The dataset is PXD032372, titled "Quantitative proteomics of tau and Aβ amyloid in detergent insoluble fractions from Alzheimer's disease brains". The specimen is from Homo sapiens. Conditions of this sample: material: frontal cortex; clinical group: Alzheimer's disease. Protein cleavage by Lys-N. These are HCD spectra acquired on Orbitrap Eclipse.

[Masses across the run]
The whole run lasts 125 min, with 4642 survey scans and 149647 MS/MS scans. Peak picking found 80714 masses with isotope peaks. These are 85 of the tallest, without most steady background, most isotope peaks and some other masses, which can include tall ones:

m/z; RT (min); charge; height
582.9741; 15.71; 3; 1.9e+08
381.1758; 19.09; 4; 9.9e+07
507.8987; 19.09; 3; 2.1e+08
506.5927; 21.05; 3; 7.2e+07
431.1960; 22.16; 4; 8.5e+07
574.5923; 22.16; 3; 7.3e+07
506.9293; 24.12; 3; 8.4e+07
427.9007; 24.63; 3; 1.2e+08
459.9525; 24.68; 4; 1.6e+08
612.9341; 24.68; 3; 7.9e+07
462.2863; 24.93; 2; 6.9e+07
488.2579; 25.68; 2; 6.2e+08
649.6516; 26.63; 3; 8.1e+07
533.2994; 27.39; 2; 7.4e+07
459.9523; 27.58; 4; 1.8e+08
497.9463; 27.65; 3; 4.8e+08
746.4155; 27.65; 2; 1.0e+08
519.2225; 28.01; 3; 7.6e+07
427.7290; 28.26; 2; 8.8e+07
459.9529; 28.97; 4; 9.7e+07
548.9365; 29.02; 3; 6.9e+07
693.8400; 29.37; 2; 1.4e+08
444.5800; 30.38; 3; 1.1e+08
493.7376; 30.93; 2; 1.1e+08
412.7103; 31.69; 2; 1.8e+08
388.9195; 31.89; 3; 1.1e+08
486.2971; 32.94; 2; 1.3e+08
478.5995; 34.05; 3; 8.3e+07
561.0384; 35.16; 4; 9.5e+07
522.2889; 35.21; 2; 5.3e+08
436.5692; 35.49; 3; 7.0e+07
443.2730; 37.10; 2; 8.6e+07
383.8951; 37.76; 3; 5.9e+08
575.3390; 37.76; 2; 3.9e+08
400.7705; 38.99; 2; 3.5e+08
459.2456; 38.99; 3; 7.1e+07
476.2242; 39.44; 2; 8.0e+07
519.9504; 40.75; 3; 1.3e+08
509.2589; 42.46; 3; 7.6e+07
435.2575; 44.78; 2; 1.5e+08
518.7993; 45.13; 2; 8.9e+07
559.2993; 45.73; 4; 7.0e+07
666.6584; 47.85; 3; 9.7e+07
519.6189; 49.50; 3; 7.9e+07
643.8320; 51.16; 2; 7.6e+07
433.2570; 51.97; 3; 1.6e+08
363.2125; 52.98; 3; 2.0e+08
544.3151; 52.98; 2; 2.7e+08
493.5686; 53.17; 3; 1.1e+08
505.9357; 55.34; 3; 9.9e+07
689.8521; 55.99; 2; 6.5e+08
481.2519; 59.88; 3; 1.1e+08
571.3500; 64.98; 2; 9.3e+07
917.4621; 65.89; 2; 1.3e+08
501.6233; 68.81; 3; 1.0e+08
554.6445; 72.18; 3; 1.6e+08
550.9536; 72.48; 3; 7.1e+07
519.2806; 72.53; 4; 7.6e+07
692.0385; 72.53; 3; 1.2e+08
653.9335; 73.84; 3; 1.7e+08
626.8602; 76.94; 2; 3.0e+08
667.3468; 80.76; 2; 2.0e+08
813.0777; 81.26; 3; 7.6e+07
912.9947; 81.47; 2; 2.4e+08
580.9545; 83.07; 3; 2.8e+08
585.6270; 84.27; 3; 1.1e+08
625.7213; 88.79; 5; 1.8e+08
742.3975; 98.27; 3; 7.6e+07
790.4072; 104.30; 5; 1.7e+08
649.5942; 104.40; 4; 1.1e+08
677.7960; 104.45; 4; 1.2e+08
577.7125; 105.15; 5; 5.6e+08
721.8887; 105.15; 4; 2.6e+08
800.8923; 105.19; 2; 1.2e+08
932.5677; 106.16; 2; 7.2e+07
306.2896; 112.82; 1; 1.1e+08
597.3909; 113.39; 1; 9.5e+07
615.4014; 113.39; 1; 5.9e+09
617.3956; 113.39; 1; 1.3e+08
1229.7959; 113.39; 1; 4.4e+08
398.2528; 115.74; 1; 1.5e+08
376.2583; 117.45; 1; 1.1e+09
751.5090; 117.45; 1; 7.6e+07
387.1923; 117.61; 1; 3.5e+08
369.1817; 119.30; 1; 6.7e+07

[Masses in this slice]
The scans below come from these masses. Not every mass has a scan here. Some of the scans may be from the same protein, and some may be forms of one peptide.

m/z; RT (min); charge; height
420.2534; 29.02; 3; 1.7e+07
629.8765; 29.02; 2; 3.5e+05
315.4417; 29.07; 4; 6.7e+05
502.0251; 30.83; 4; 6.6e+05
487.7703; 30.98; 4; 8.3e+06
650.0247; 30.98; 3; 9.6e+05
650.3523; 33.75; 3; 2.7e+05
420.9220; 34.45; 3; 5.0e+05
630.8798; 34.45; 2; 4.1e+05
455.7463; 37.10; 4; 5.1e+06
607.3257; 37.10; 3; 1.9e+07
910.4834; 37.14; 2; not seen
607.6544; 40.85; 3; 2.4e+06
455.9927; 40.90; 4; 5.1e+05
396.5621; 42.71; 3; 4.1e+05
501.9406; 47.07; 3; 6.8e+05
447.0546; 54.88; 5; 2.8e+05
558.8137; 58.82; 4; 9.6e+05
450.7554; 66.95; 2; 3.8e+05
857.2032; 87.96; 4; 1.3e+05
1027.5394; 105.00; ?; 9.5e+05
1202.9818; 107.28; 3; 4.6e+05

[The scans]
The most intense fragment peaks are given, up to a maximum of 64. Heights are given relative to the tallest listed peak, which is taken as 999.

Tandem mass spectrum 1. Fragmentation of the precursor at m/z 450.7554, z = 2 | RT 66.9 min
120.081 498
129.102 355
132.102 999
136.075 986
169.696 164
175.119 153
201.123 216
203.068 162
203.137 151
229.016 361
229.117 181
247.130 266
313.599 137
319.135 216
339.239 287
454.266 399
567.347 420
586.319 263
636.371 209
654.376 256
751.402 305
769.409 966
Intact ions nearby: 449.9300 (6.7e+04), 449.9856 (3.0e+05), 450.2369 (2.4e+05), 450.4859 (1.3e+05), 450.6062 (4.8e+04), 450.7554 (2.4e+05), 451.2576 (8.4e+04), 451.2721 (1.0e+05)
Peptide call: KPIDLSDL
Probability correct: 0.85
Runners-up: LPKVESDL [0.15]
From: Mapk-regulated corepressor-interacting protein 1 (MCRIP1, C9JLW8)
Peak assignments (top candidate):
132.102 → y1
201.123 → internal-LS
203.068 → internal-SD
229.117 → y2-H2O
247.130 → y2
339.239 → b3
454.266 → b4
567.347 → b5
636.371 → b6-H2O
654.376 → b6
751.402 → b7-H2O
769.409 → b7

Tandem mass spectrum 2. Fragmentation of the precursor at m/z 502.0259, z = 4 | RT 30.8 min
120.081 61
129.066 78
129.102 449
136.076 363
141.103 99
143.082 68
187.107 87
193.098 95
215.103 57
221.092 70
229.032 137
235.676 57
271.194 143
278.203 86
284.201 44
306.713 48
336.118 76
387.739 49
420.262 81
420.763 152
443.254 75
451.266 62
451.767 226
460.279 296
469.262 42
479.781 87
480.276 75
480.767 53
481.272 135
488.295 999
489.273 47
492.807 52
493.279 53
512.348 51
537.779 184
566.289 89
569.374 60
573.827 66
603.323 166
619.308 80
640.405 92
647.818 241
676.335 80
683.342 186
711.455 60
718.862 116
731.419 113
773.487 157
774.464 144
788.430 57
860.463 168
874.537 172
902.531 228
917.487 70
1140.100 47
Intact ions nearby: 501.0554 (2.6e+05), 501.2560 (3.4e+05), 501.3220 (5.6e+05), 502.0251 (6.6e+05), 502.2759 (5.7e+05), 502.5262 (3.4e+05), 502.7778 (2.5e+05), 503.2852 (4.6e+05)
Peptide call: KK[+57.0215]ALAAAGYDVEKNNSRI
Probability correct: 0.65
From: Histone H1.4 (H1-4, P10412) (or a close relative), if the peptide is right
Peak assignments:
136.076 → imm(Y)
336.118 → internal-GYD
480.276 → y8 2+
489.273 → y4
537.779 → y9 2+
569.374 → b5
603.323 → y5
619.308 → y10 2+
640.405 → b6
647.818 → y11 2+
683.342 → y12 2+
711.455 → b7
718.862 → y13 2+
731.419 → y6
860.463 → y7

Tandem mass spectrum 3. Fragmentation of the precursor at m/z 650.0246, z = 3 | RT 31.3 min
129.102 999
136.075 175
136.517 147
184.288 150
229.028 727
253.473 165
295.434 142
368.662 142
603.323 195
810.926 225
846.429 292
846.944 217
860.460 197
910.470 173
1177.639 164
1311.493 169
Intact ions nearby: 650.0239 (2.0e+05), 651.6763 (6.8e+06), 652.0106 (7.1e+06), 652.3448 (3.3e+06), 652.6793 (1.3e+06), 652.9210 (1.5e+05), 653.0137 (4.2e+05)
Peptide call: KKALAAAGYDVEKNNSRI
Probability correct: 0.90
From: Histone H1.4 (H1-4, P10412) (or a close relative)
Peak assignments:
129.102 → b2 2+
136.075 → imm(Y)
603.323 → y5
810.926 → y15 2+
846.429 → y16 2+
860.460 → y7
910.470 → y17 2+

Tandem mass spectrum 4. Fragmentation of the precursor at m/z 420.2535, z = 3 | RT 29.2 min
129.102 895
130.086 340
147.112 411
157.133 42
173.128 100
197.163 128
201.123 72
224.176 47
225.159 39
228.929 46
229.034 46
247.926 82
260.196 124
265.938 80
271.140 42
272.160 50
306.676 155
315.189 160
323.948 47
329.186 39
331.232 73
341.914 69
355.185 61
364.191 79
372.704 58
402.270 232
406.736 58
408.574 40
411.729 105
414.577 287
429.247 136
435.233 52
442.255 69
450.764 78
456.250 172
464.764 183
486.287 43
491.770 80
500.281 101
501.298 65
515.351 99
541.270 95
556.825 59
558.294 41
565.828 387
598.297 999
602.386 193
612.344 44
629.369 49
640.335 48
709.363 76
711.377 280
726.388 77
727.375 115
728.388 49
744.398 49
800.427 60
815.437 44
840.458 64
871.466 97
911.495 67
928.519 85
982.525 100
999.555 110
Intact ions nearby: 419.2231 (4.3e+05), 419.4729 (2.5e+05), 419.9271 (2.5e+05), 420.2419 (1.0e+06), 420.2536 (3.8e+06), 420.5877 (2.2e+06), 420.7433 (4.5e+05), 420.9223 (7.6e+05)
Peptide call: KERSGVSLAALK
Probability correct: 0.99
From: Histone H1.4 (H1-4, P10412) (or a close relative)
Peak assignments:
129.102 → y1-H2O
130.086 → y1-NH3
147.112 → y1
173.128 → internal-SL-CO
201.123 → internal-SL
260.196 → y2
271.140 → b5-NH3 2+
272.160 → internal-SLA
329.186 → b6 2+
331.232 → y3
364.191 → b7-NH3 2+
372.704 → b7 2+
402.270 → y4
414.577 → p-NH3 3+
429.247 → b8 2+
456.250 → b9-NH3 2+
464.764 → b9 2+
491.770 → b10-NH3 2+
500.281 → b10 2+
515.351 → y5
541.270 → b5-NH3
556.825 → b11 2+
558.294 → b5
565.828 → y11 2+
602.386 → y6
640.335 → b6-NH3
726.388 → b7-H2O
727.375 → b7-NH3
744.398 → b7
840.458 → b8-NH3
911.495 → b9-NH3
928.519 → b9
982.525 → b10-NH3
999.555 → b10

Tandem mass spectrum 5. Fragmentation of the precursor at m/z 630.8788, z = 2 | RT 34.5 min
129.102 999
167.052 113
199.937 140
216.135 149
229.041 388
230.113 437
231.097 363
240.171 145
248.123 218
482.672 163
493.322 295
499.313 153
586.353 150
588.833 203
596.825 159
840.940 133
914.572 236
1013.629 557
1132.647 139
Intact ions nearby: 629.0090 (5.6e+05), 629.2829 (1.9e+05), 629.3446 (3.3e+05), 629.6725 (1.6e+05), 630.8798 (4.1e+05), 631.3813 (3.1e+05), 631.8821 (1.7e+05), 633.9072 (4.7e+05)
Peptide call: KSLVSKGTLVQT
Probability correct: 0.90
From: Histone H1.4 (H1-4, P10412) (or a close relative)
Peak assignments:
216.135 → b2
230.113 → y2-H2O
231.097 → y2-NH3
248.123 → y2
914.572 → b9
1013.629 → b10
1132.647 → y11

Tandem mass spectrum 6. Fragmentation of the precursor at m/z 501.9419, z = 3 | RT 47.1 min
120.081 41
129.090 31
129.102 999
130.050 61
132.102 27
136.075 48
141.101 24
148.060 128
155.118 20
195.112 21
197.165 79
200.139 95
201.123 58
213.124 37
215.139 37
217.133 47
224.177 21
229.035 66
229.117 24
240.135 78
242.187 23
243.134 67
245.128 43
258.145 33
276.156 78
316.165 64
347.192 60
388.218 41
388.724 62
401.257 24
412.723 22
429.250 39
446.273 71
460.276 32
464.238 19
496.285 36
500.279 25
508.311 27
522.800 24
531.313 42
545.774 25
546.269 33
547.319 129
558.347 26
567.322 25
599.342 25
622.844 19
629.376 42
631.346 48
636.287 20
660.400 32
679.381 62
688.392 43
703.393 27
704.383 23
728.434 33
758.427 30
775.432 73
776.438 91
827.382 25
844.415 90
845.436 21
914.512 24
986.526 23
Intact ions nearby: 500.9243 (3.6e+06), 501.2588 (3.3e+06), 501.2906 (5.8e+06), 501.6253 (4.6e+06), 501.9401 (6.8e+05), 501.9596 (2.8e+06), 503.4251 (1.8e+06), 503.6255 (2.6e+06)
Peptide call: KSLNANTDITSLAR
Probability correct: 0.90
From: Kinesin-associated protein 3 (KIFAP3, Q92845)
Peak assignments:
388.218 → y7 2+
429.250 → y4-NH3
446.273 → y4
496.285 → b5-H2O
547.319 → y5
660.400 → y6
775.432 → y7
827.382 → b8-NH3
844.415 → b8
Probably mixed in: KIEVEKPFAIAKE [z=3] - y1 148.060, b2 242.187, y2 276.156, y3 347.192, y4 460.276, y5 531.313, b5 599.342

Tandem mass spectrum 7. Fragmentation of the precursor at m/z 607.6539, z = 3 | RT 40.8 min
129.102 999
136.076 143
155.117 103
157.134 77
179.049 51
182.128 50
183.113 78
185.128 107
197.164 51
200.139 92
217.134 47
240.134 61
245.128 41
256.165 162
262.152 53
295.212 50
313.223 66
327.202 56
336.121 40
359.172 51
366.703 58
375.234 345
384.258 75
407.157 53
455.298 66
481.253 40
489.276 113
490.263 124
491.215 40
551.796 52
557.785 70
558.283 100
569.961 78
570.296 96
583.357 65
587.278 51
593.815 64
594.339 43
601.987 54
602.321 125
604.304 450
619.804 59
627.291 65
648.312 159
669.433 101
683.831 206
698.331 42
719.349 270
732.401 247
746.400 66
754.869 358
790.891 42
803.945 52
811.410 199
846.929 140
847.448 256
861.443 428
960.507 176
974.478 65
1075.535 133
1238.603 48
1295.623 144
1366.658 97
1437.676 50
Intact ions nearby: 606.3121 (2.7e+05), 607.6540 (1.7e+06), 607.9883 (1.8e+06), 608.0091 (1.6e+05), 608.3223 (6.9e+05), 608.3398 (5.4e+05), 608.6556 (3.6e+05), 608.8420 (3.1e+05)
Peptide call: KALAAAGYDVEKNN[+0.9840]SRI
Probability correct: 0.60
Runners-up: KALAAAGYDVEKN[+0.9840]NSRI [0.40]
From: Histone H1.4 (H1-4, P10412) (or a close relative)
Peak assignments (top candidate):
136.076 → imm(Y)
157.134 → internal-AL-CO
182.128 → b2-H2O
183.113 → b2-NH3
185.128 → internal-AL
200.139 → b2
256.165 → internal-ALA
295.212 → b3-H2O
313.223 → b3
327.202 → internal-ALAA
336.121 → internal-GYD
366.703 → y6 2+
375.234 → y3
384.258 → b4
407.157 → internal-AGYD
455.298 → b5
490.263 → y4
583.357 → b7
587.278 → y5-NH3
604.304 → y5
619.804 → y10 2+
648.312 → y11 2+
683.831 → y12 2+
719.349 → y13 2+
732.401 → y6
754.869 → y14 2+
811.410 → y15 2+
846.929 → y16 2+
861.443 → b9
960.507 → b10
1075.535 → y9
1238.603 → y10
1295.623 → y11
1366.658 → y12

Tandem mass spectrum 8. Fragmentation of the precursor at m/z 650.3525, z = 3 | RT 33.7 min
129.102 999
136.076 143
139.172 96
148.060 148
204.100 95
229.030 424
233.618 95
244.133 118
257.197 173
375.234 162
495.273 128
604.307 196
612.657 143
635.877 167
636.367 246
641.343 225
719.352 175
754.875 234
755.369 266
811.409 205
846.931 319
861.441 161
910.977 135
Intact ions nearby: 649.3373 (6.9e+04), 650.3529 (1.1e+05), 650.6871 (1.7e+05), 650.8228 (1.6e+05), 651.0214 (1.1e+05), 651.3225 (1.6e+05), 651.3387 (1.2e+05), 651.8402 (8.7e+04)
Against scan 3, the neutral mass is about 0.98 Da heavier. Shared peaks include scan 3's b2 2+. Moved by the same mass, divided by the ion's charge: scan 3's y5 to 604.307, y7 to 861.441, y15 2+ to 811.409, y16 2+ to 846.931, y17 2+ to 910.977.
Peptide call: KKALAAAGYDVEKNN[+0.9840]SRI
Probability correct: 0.85
Runners-up: KKALAAAGYDVEKN[+0.9840]NSRI [0.15]
From: Histone H1.4 (H1-4, P10412) (or a close relative)
Peak assignments (top candidate):
129.102 → b2 2+
136.076 → imm(Y)
257.197 → b2
375.234 → y3
495.273 → b10 2+
604.307 → y5
719.352 → y13 2+
754.875 → y14 2+
811.409 → y15 2+
846.931 → y16 2+
861.441 → y7
910.977 → y17 2+

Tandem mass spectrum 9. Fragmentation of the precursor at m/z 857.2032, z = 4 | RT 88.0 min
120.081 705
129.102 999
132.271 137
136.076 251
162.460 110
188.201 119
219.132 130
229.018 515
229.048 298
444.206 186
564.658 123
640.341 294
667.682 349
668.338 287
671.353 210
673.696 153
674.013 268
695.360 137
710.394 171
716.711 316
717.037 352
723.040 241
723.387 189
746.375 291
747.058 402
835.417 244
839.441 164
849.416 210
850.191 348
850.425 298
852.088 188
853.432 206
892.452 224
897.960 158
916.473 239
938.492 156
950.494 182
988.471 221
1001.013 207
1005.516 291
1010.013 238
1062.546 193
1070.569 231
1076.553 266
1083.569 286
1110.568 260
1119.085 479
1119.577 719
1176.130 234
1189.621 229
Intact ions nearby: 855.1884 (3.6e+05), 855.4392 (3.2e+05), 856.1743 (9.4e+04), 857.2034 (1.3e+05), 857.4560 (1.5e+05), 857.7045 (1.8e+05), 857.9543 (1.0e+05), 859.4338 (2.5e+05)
Peptide call: KVANDNAPEHALRPGFLSTFALATDQGSKLGLS
Probability correct: 0.60
From: Ragulator complex protein LAMTOR3 (LAMTOR3, Q9UHA4), if the peptide is right
Peak assignments:
120.081 → imm(F)
219.132 → y2
673.696 → b19 3+
695.360 → b7-H2O
746.375 → b21 3+
850.425 → b16-H2O 2+
950.494 → b18-H2O 2+
988.471 → y10-NH3
1001.013 → b19-H2O 2+
1005.516 → y10
1010.013 → b19 2+
1076.553 → y11
1083.569 → b20 2+
1110.568 → b21-NH3 2+
1119.085 → b21 2+
1189.621 → y12

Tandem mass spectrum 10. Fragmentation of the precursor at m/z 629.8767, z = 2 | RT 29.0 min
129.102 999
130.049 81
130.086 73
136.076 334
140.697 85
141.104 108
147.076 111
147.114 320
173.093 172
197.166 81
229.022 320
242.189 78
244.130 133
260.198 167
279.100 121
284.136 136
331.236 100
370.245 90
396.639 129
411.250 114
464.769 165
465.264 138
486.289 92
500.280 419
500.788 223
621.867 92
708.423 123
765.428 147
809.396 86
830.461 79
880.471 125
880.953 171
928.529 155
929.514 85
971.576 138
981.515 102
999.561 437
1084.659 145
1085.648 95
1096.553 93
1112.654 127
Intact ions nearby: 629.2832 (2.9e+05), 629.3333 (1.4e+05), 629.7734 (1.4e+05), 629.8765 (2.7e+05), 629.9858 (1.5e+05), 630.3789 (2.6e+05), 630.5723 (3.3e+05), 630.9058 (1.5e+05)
The same neutral mass as scan 4, at another charge and at about the same time. Recurring here: scan 4's b9, b9 2+, b10, b10 2+, y1, y2 and y3.
Peptide call: KERSGVSLAALK
Probability correct: 0.90
From: Histone H1.4 (H1-4, P10412) (or a close relative)
Peak assignments:
129.102 → y1-H2O
130.086 → y1-NH3
147.114 → y1
242.189 → y2-H2O
244.130 → internal-SGV
260.198 → y2
331.236 → y3
464.769 → b9 2+
500.280 → b10 2+
928.529 → b9
971.576 → a10
999.561 → b10
1084.659 → a11
1112.654 → b11

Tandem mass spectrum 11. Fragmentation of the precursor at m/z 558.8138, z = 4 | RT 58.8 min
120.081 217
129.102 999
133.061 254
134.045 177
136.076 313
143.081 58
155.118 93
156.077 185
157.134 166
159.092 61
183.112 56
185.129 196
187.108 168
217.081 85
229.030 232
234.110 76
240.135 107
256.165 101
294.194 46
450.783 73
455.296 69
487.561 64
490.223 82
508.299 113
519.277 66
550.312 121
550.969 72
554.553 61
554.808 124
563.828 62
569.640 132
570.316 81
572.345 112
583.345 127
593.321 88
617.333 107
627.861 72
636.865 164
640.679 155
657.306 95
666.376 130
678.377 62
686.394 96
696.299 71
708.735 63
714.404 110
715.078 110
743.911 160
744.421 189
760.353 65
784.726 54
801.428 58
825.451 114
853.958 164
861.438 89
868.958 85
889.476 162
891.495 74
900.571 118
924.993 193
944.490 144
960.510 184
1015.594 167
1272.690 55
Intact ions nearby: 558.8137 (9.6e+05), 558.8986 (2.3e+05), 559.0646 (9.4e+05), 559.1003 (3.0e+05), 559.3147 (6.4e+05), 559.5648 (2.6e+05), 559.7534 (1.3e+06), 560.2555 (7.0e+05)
Peptide call: KALAAAGYDVEKN[+0.9840]NSRIKLGL
Probability correct: 0.60
Runners-up: KALAAAGYDVEKN[+0.9840]NSRIKLGI [0.40]
From: Histone H1.4 (H1-4, P10412) (or a close relative)
Peak assignments (top candidate):
136.076 → imm(Y)
183.112 → b2-NH3
256.165 → internal-ALA
450.783 → y8 2+
455.296 → b5
508.299 → y9 2+
554.553 → p-NH3 4+
554.808 → p-NH3 4+ isotope
563.828 → y10-NH3 2+
569.640 → y15 3+
572.345 → y10 2+
583.345 → b7
593.321 → y16 3+
627.861 → y11-H2O 2+
636.865 → y11 2+
640.679 → y18 3+
678.377 → y19 3+
686.394 → y12 2+
743.911 → y13 2+
825.451 → y14 2+
853.958 → y15 2+
861.438 → b9
889.476 → y16 2+
900.571 → y8
924.993 → y17 2+
960.510 → b10
1015.594 → y9

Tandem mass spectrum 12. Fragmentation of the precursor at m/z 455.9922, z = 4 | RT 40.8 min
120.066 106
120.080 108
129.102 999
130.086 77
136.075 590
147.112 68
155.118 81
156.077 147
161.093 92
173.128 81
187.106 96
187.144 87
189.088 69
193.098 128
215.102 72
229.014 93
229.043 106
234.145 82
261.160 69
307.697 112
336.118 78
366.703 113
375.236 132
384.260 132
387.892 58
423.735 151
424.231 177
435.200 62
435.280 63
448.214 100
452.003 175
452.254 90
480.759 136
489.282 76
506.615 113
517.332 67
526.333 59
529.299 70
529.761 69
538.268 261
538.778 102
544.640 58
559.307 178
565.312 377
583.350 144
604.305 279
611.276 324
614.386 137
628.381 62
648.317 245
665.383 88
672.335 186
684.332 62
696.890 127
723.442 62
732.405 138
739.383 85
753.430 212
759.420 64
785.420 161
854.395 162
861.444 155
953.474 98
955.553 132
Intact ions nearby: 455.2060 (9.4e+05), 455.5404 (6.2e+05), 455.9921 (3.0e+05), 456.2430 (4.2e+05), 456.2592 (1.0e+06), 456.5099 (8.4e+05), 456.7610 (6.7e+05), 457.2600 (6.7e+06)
Peptide call: KALAAAGYDVEKN[+0.9840]NSRI
Probability correct: 0.80
Runners-up: KALAAAGYDVEKNN[+0.9840]SRI [0.20]
From: Histone H1.4 (H1-4, P10412) (or a close relative)
Peak assignments (top candidate):
136.075 → imm(Y)
336.118 → internal-GYD
366.703 → y6 2+
375.236 → y3
384.260 → b4
480.759 → b10 2+
489.282 → y4
526.333 → b6
529.761 → y9-NH3 2+
538.268 → y9 2+
583.350 → b7
604.305 → y5
648.317 → y11 2+
732.405 → y6
861.444 → b9

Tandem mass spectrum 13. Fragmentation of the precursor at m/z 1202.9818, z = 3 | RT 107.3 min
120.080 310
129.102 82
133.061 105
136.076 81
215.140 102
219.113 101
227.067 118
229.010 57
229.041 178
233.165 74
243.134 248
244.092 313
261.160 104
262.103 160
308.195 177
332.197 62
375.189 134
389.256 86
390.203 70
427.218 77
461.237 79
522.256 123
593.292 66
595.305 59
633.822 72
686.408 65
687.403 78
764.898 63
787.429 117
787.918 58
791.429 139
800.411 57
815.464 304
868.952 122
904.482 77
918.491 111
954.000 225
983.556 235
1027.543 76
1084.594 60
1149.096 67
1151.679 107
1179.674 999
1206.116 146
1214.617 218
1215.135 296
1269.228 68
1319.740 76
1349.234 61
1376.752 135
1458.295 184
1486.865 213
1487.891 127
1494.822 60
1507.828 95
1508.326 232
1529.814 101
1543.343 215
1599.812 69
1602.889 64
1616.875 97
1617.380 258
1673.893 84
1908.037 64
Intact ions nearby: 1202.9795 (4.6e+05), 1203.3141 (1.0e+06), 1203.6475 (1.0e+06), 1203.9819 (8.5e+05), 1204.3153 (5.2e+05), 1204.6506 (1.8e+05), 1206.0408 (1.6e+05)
Peptide call: KFIPLSEPAPVPPIPNEQQLARLTDYVAFLEN
Probability correct: 0.90
From: COP9 signalosome complex subunit 8 (COPS8, Q99627)
Peak assignments:
120.080 → imm(F)
133.061 → y1
136.076 → imm(Y)
215.140 → internal-LT
219.113 → internal-AF
233.165 → internal-FI-CO
243.134 → internal-LE
244.092 → y2-H2O
261.160 → internal-FI
262.103 → y2
308.195 → internal-PPI
332.197 → internal-AFL
375.189 → y3
389.256 → b3
390.203 → internal-FLE
427.218 → internal-PLSE
461.237 → internal-AFLE
522.256 → y4
593.292 → y5
595.305 → internal-PLSEPA
687.403 → b13 2+
815.464 → b7
983.556 → b9
1151.679 → a11
1179.674 → b11
1206.116 → y21-NH3 2+
1214.617 → y21 2+
1376.752 → b25 2+
1458.295 → b26 2+
1486.865 → b14
1507.828 → b27 2+
1508.326 → b27 2+ isotope
1543.343 → b28 2+
1616.875 → b29 2+
1617.380 → b29 2+ isotope

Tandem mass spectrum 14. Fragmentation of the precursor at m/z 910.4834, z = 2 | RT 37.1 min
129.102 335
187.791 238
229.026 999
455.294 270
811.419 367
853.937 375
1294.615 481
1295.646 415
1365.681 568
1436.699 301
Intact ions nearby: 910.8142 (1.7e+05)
Peptide call: KALAAAGYDVEKNNSRI
Probability correct: 0.60
From: Histone H1.4 (H1-4, P10412) (or a close relative), if the peptide is right
Peak assignments:
455.294 → b5
1294.615 → y11
1365.681 → y12
1436.699 → y13

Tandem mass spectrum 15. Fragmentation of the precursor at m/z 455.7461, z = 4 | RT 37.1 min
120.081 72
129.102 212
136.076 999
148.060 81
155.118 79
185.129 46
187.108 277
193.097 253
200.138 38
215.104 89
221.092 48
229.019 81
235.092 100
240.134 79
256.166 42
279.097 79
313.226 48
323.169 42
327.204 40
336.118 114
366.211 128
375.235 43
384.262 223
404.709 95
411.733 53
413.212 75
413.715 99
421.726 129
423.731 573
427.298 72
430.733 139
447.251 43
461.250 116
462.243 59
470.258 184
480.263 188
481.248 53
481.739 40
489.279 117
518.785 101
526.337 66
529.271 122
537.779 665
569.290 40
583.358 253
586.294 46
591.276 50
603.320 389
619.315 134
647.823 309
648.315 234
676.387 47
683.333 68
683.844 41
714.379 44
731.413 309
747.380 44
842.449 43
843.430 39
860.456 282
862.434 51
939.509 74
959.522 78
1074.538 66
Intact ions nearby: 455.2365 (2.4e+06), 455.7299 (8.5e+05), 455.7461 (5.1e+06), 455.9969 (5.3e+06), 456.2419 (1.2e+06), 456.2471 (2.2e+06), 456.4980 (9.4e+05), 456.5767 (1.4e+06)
Peptide call: KALAAAGYDVEKNNSRI
Probability correct: 0.99
From: Histone H1.4 (H1-4, P10412) (or a close relative)
Peak assignments:
136.076 → imm(Y)
185.129 → internal-AL
187.108 → internal-DV-CO
193.097 → internal-GY-CO
200.138 → b2
215.104 → internal-DV
221.092 → internal-GY
256.166 → internal-ALA
279.097 → internal-YD
313.226 → b3
327.204 → internal-ALAA
336.118 → internal-GYD
366.211 → y6 2+
375.235 → y3
384.262 → b4
413.212 → y10 3+
421.726 → y7-H2O 2+
430.733 → y7 2+
480.263 → y8 2+
489.279 → y4
526.337 → b6
529.271 → y9-NH3 2+
537.779 → y9 2+
583.358 → b7
586.294 → y5-NH3
603.320 → y5
619.315 → y10 2+
647.823 → y11 2+
683.333 → y12 2+
714.379 → y6-NH3
731.413 → y6
842.449 → y7-H2O
843.430 → b9-H2O
860.456 → y7
959.522 → y8
1074.538 → y9

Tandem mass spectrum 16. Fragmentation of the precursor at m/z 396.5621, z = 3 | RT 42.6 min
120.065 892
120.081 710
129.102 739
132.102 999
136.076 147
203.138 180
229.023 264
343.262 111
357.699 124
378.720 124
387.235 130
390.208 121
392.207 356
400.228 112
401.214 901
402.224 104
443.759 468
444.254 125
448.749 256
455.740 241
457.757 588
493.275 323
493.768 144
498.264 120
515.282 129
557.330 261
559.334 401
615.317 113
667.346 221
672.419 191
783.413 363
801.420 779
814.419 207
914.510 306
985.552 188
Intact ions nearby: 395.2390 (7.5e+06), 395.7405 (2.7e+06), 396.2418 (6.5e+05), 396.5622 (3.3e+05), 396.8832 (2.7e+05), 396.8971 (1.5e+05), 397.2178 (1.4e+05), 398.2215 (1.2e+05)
Peptide call: SKERGGVSLAAL
Probability correct: 0.55
Runners-up: KE[+57.0215]RSGVSLAAL [0.25]; [+57.0215]-KERSGVSLAAL [0.05]
Peak assignments (top candidate):
132.102 → y1
203.138 → y2
357.699 → b7 2+
392.207 → b8-H2O 2+
401.214 → b8 2+
448.749 → b9-H2O 2+
457.757 → b9 2+
493.275 → b10 2+
615.317 → b6
783.413 → b8-H2O
801.420 → b8
914.510 → b9
985.552 → b10

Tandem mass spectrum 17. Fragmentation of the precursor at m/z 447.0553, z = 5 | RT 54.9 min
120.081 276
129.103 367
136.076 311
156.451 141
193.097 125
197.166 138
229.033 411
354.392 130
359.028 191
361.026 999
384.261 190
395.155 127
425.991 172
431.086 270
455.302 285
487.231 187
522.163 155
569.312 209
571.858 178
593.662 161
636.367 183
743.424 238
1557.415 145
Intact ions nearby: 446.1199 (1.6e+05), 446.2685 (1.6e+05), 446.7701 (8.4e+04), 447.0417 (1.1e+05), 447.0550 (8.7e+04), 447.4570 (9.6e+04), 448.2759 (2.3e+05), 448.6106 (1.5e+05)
Compared with scan 15, the neutral mass is about 411.28 Da heavier. Shared peaks include that scan's b4. Moved by the same mass, divided by the ion's charge: scan 15's y6 2+ to 571.858 (y10 2+ here), y7 2+ to 636.367 (y11 2+ here), y9 2+ to 743.424 (y13 2+ here).
Peptide call: KALAAAGYDVEKNNSRIKLGL
Probability correct: 0.65
Runners-up: KALAAAGYDVEKNNSRIKLGI [0.25]
From: Histone H1.4 (H1-4, P10412) (or a close relative)
Peak assignments (top candidate):
136.076 → imm(Y)
384.261 → b4
455.302 → b5
569.312 → y15 3+
571.858 → y10 2+
636.367 → y11 2+
743.424 → y13 2+

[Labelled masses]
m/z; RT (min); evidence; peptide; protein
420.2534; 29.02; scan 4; KERSGVSLAALK; H1-4 (or a close relative)
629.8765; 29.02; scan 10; KERSGVSLAALK; H1-4 (or a close relative)
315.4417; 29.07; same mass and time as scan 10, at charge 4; KERSGVSLAALK; H1-4 (or a close relative)
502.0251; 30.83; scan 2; KK[+57.0215]ALAAAGYDVEKNNSRI (uncertain); H1-4 (or a close relative), if the peptide is right
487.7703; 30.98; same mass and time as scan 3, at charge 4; KKALAAAGYDVEKNNSRI; H1-4 (or a close relative)
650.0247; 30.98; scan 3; KKALAAAGYDVEKNNSRI; H1-4 (or a close relative)
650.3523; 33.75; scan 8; KKALAAAGYDVEKNN[+0.9840]SRI (site uncertain); H1-4 (or a close relative)
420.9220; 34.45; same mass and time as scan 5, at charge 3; KSLVSKGTLVQT; H1-4 (or a close relative)
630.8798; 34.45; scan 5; KSLVSKGTLVQT; H1-4 (or a close relative)
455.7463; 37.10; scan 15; KALAAAGYDVEKNNSRI; H1-4 (or a close relative)
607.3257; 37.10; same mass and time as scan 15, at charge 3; KALAAAGYDVEKNNSRI; H1-4 (or a close relative)
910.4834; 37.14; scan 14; KALAAAGYDVEKNNSRI (uncertain); H1-4 (or a close relative), if the peptide is right
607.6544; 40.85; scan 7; KALAAAGYDVEKNN[+0.9840]SRI (site uncertain); H1-4 (or a close relative)
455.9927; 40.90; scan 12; KALAAAGYDVEKN[+0.9840]NSRI (site uncertain); H1-4 (or a close relative)
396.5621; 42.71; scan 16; SKERGGVSLAAL (uncertain); -
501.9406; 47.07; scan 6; KSLNANTDITSLAR; KIFAP3
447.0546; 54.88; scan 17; KALAAAGYDVEKNNSRIKLGL (I or L uncertain); H1-4 (or a close relative)
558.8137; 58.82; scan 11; KALAAAGYDVEKN[+0.9840]NSRIKLGL (I or L uncertain); H1-4 (or a close relative)
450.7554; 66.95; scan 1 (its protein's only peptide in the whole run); KPIDLSDL; MCRIP1 (rests on one peptide)
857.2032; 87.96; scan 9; KVANDNAPEHALRPGFLSTFALATDQGSKLGLS (uncertain); LAMTOR3, if the peptide is right
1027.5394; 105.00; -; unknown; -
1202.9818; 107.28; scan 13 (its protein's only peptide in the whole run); KFIPLSEPAPVPPIPNEQQLARLTDYVAFLEN; COPS8 (rests on one peptide)

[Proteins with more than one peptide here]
- Scans 3, 4, 5, 7, 8, 10, 11, 12, 15 and 17: 5 peptides of Histone H1.4 (H1-4, P10412). These scans cover residues 52-96 of its 219 residues. Each could also come from a close relative. Scans 2 and 14 may belong here too.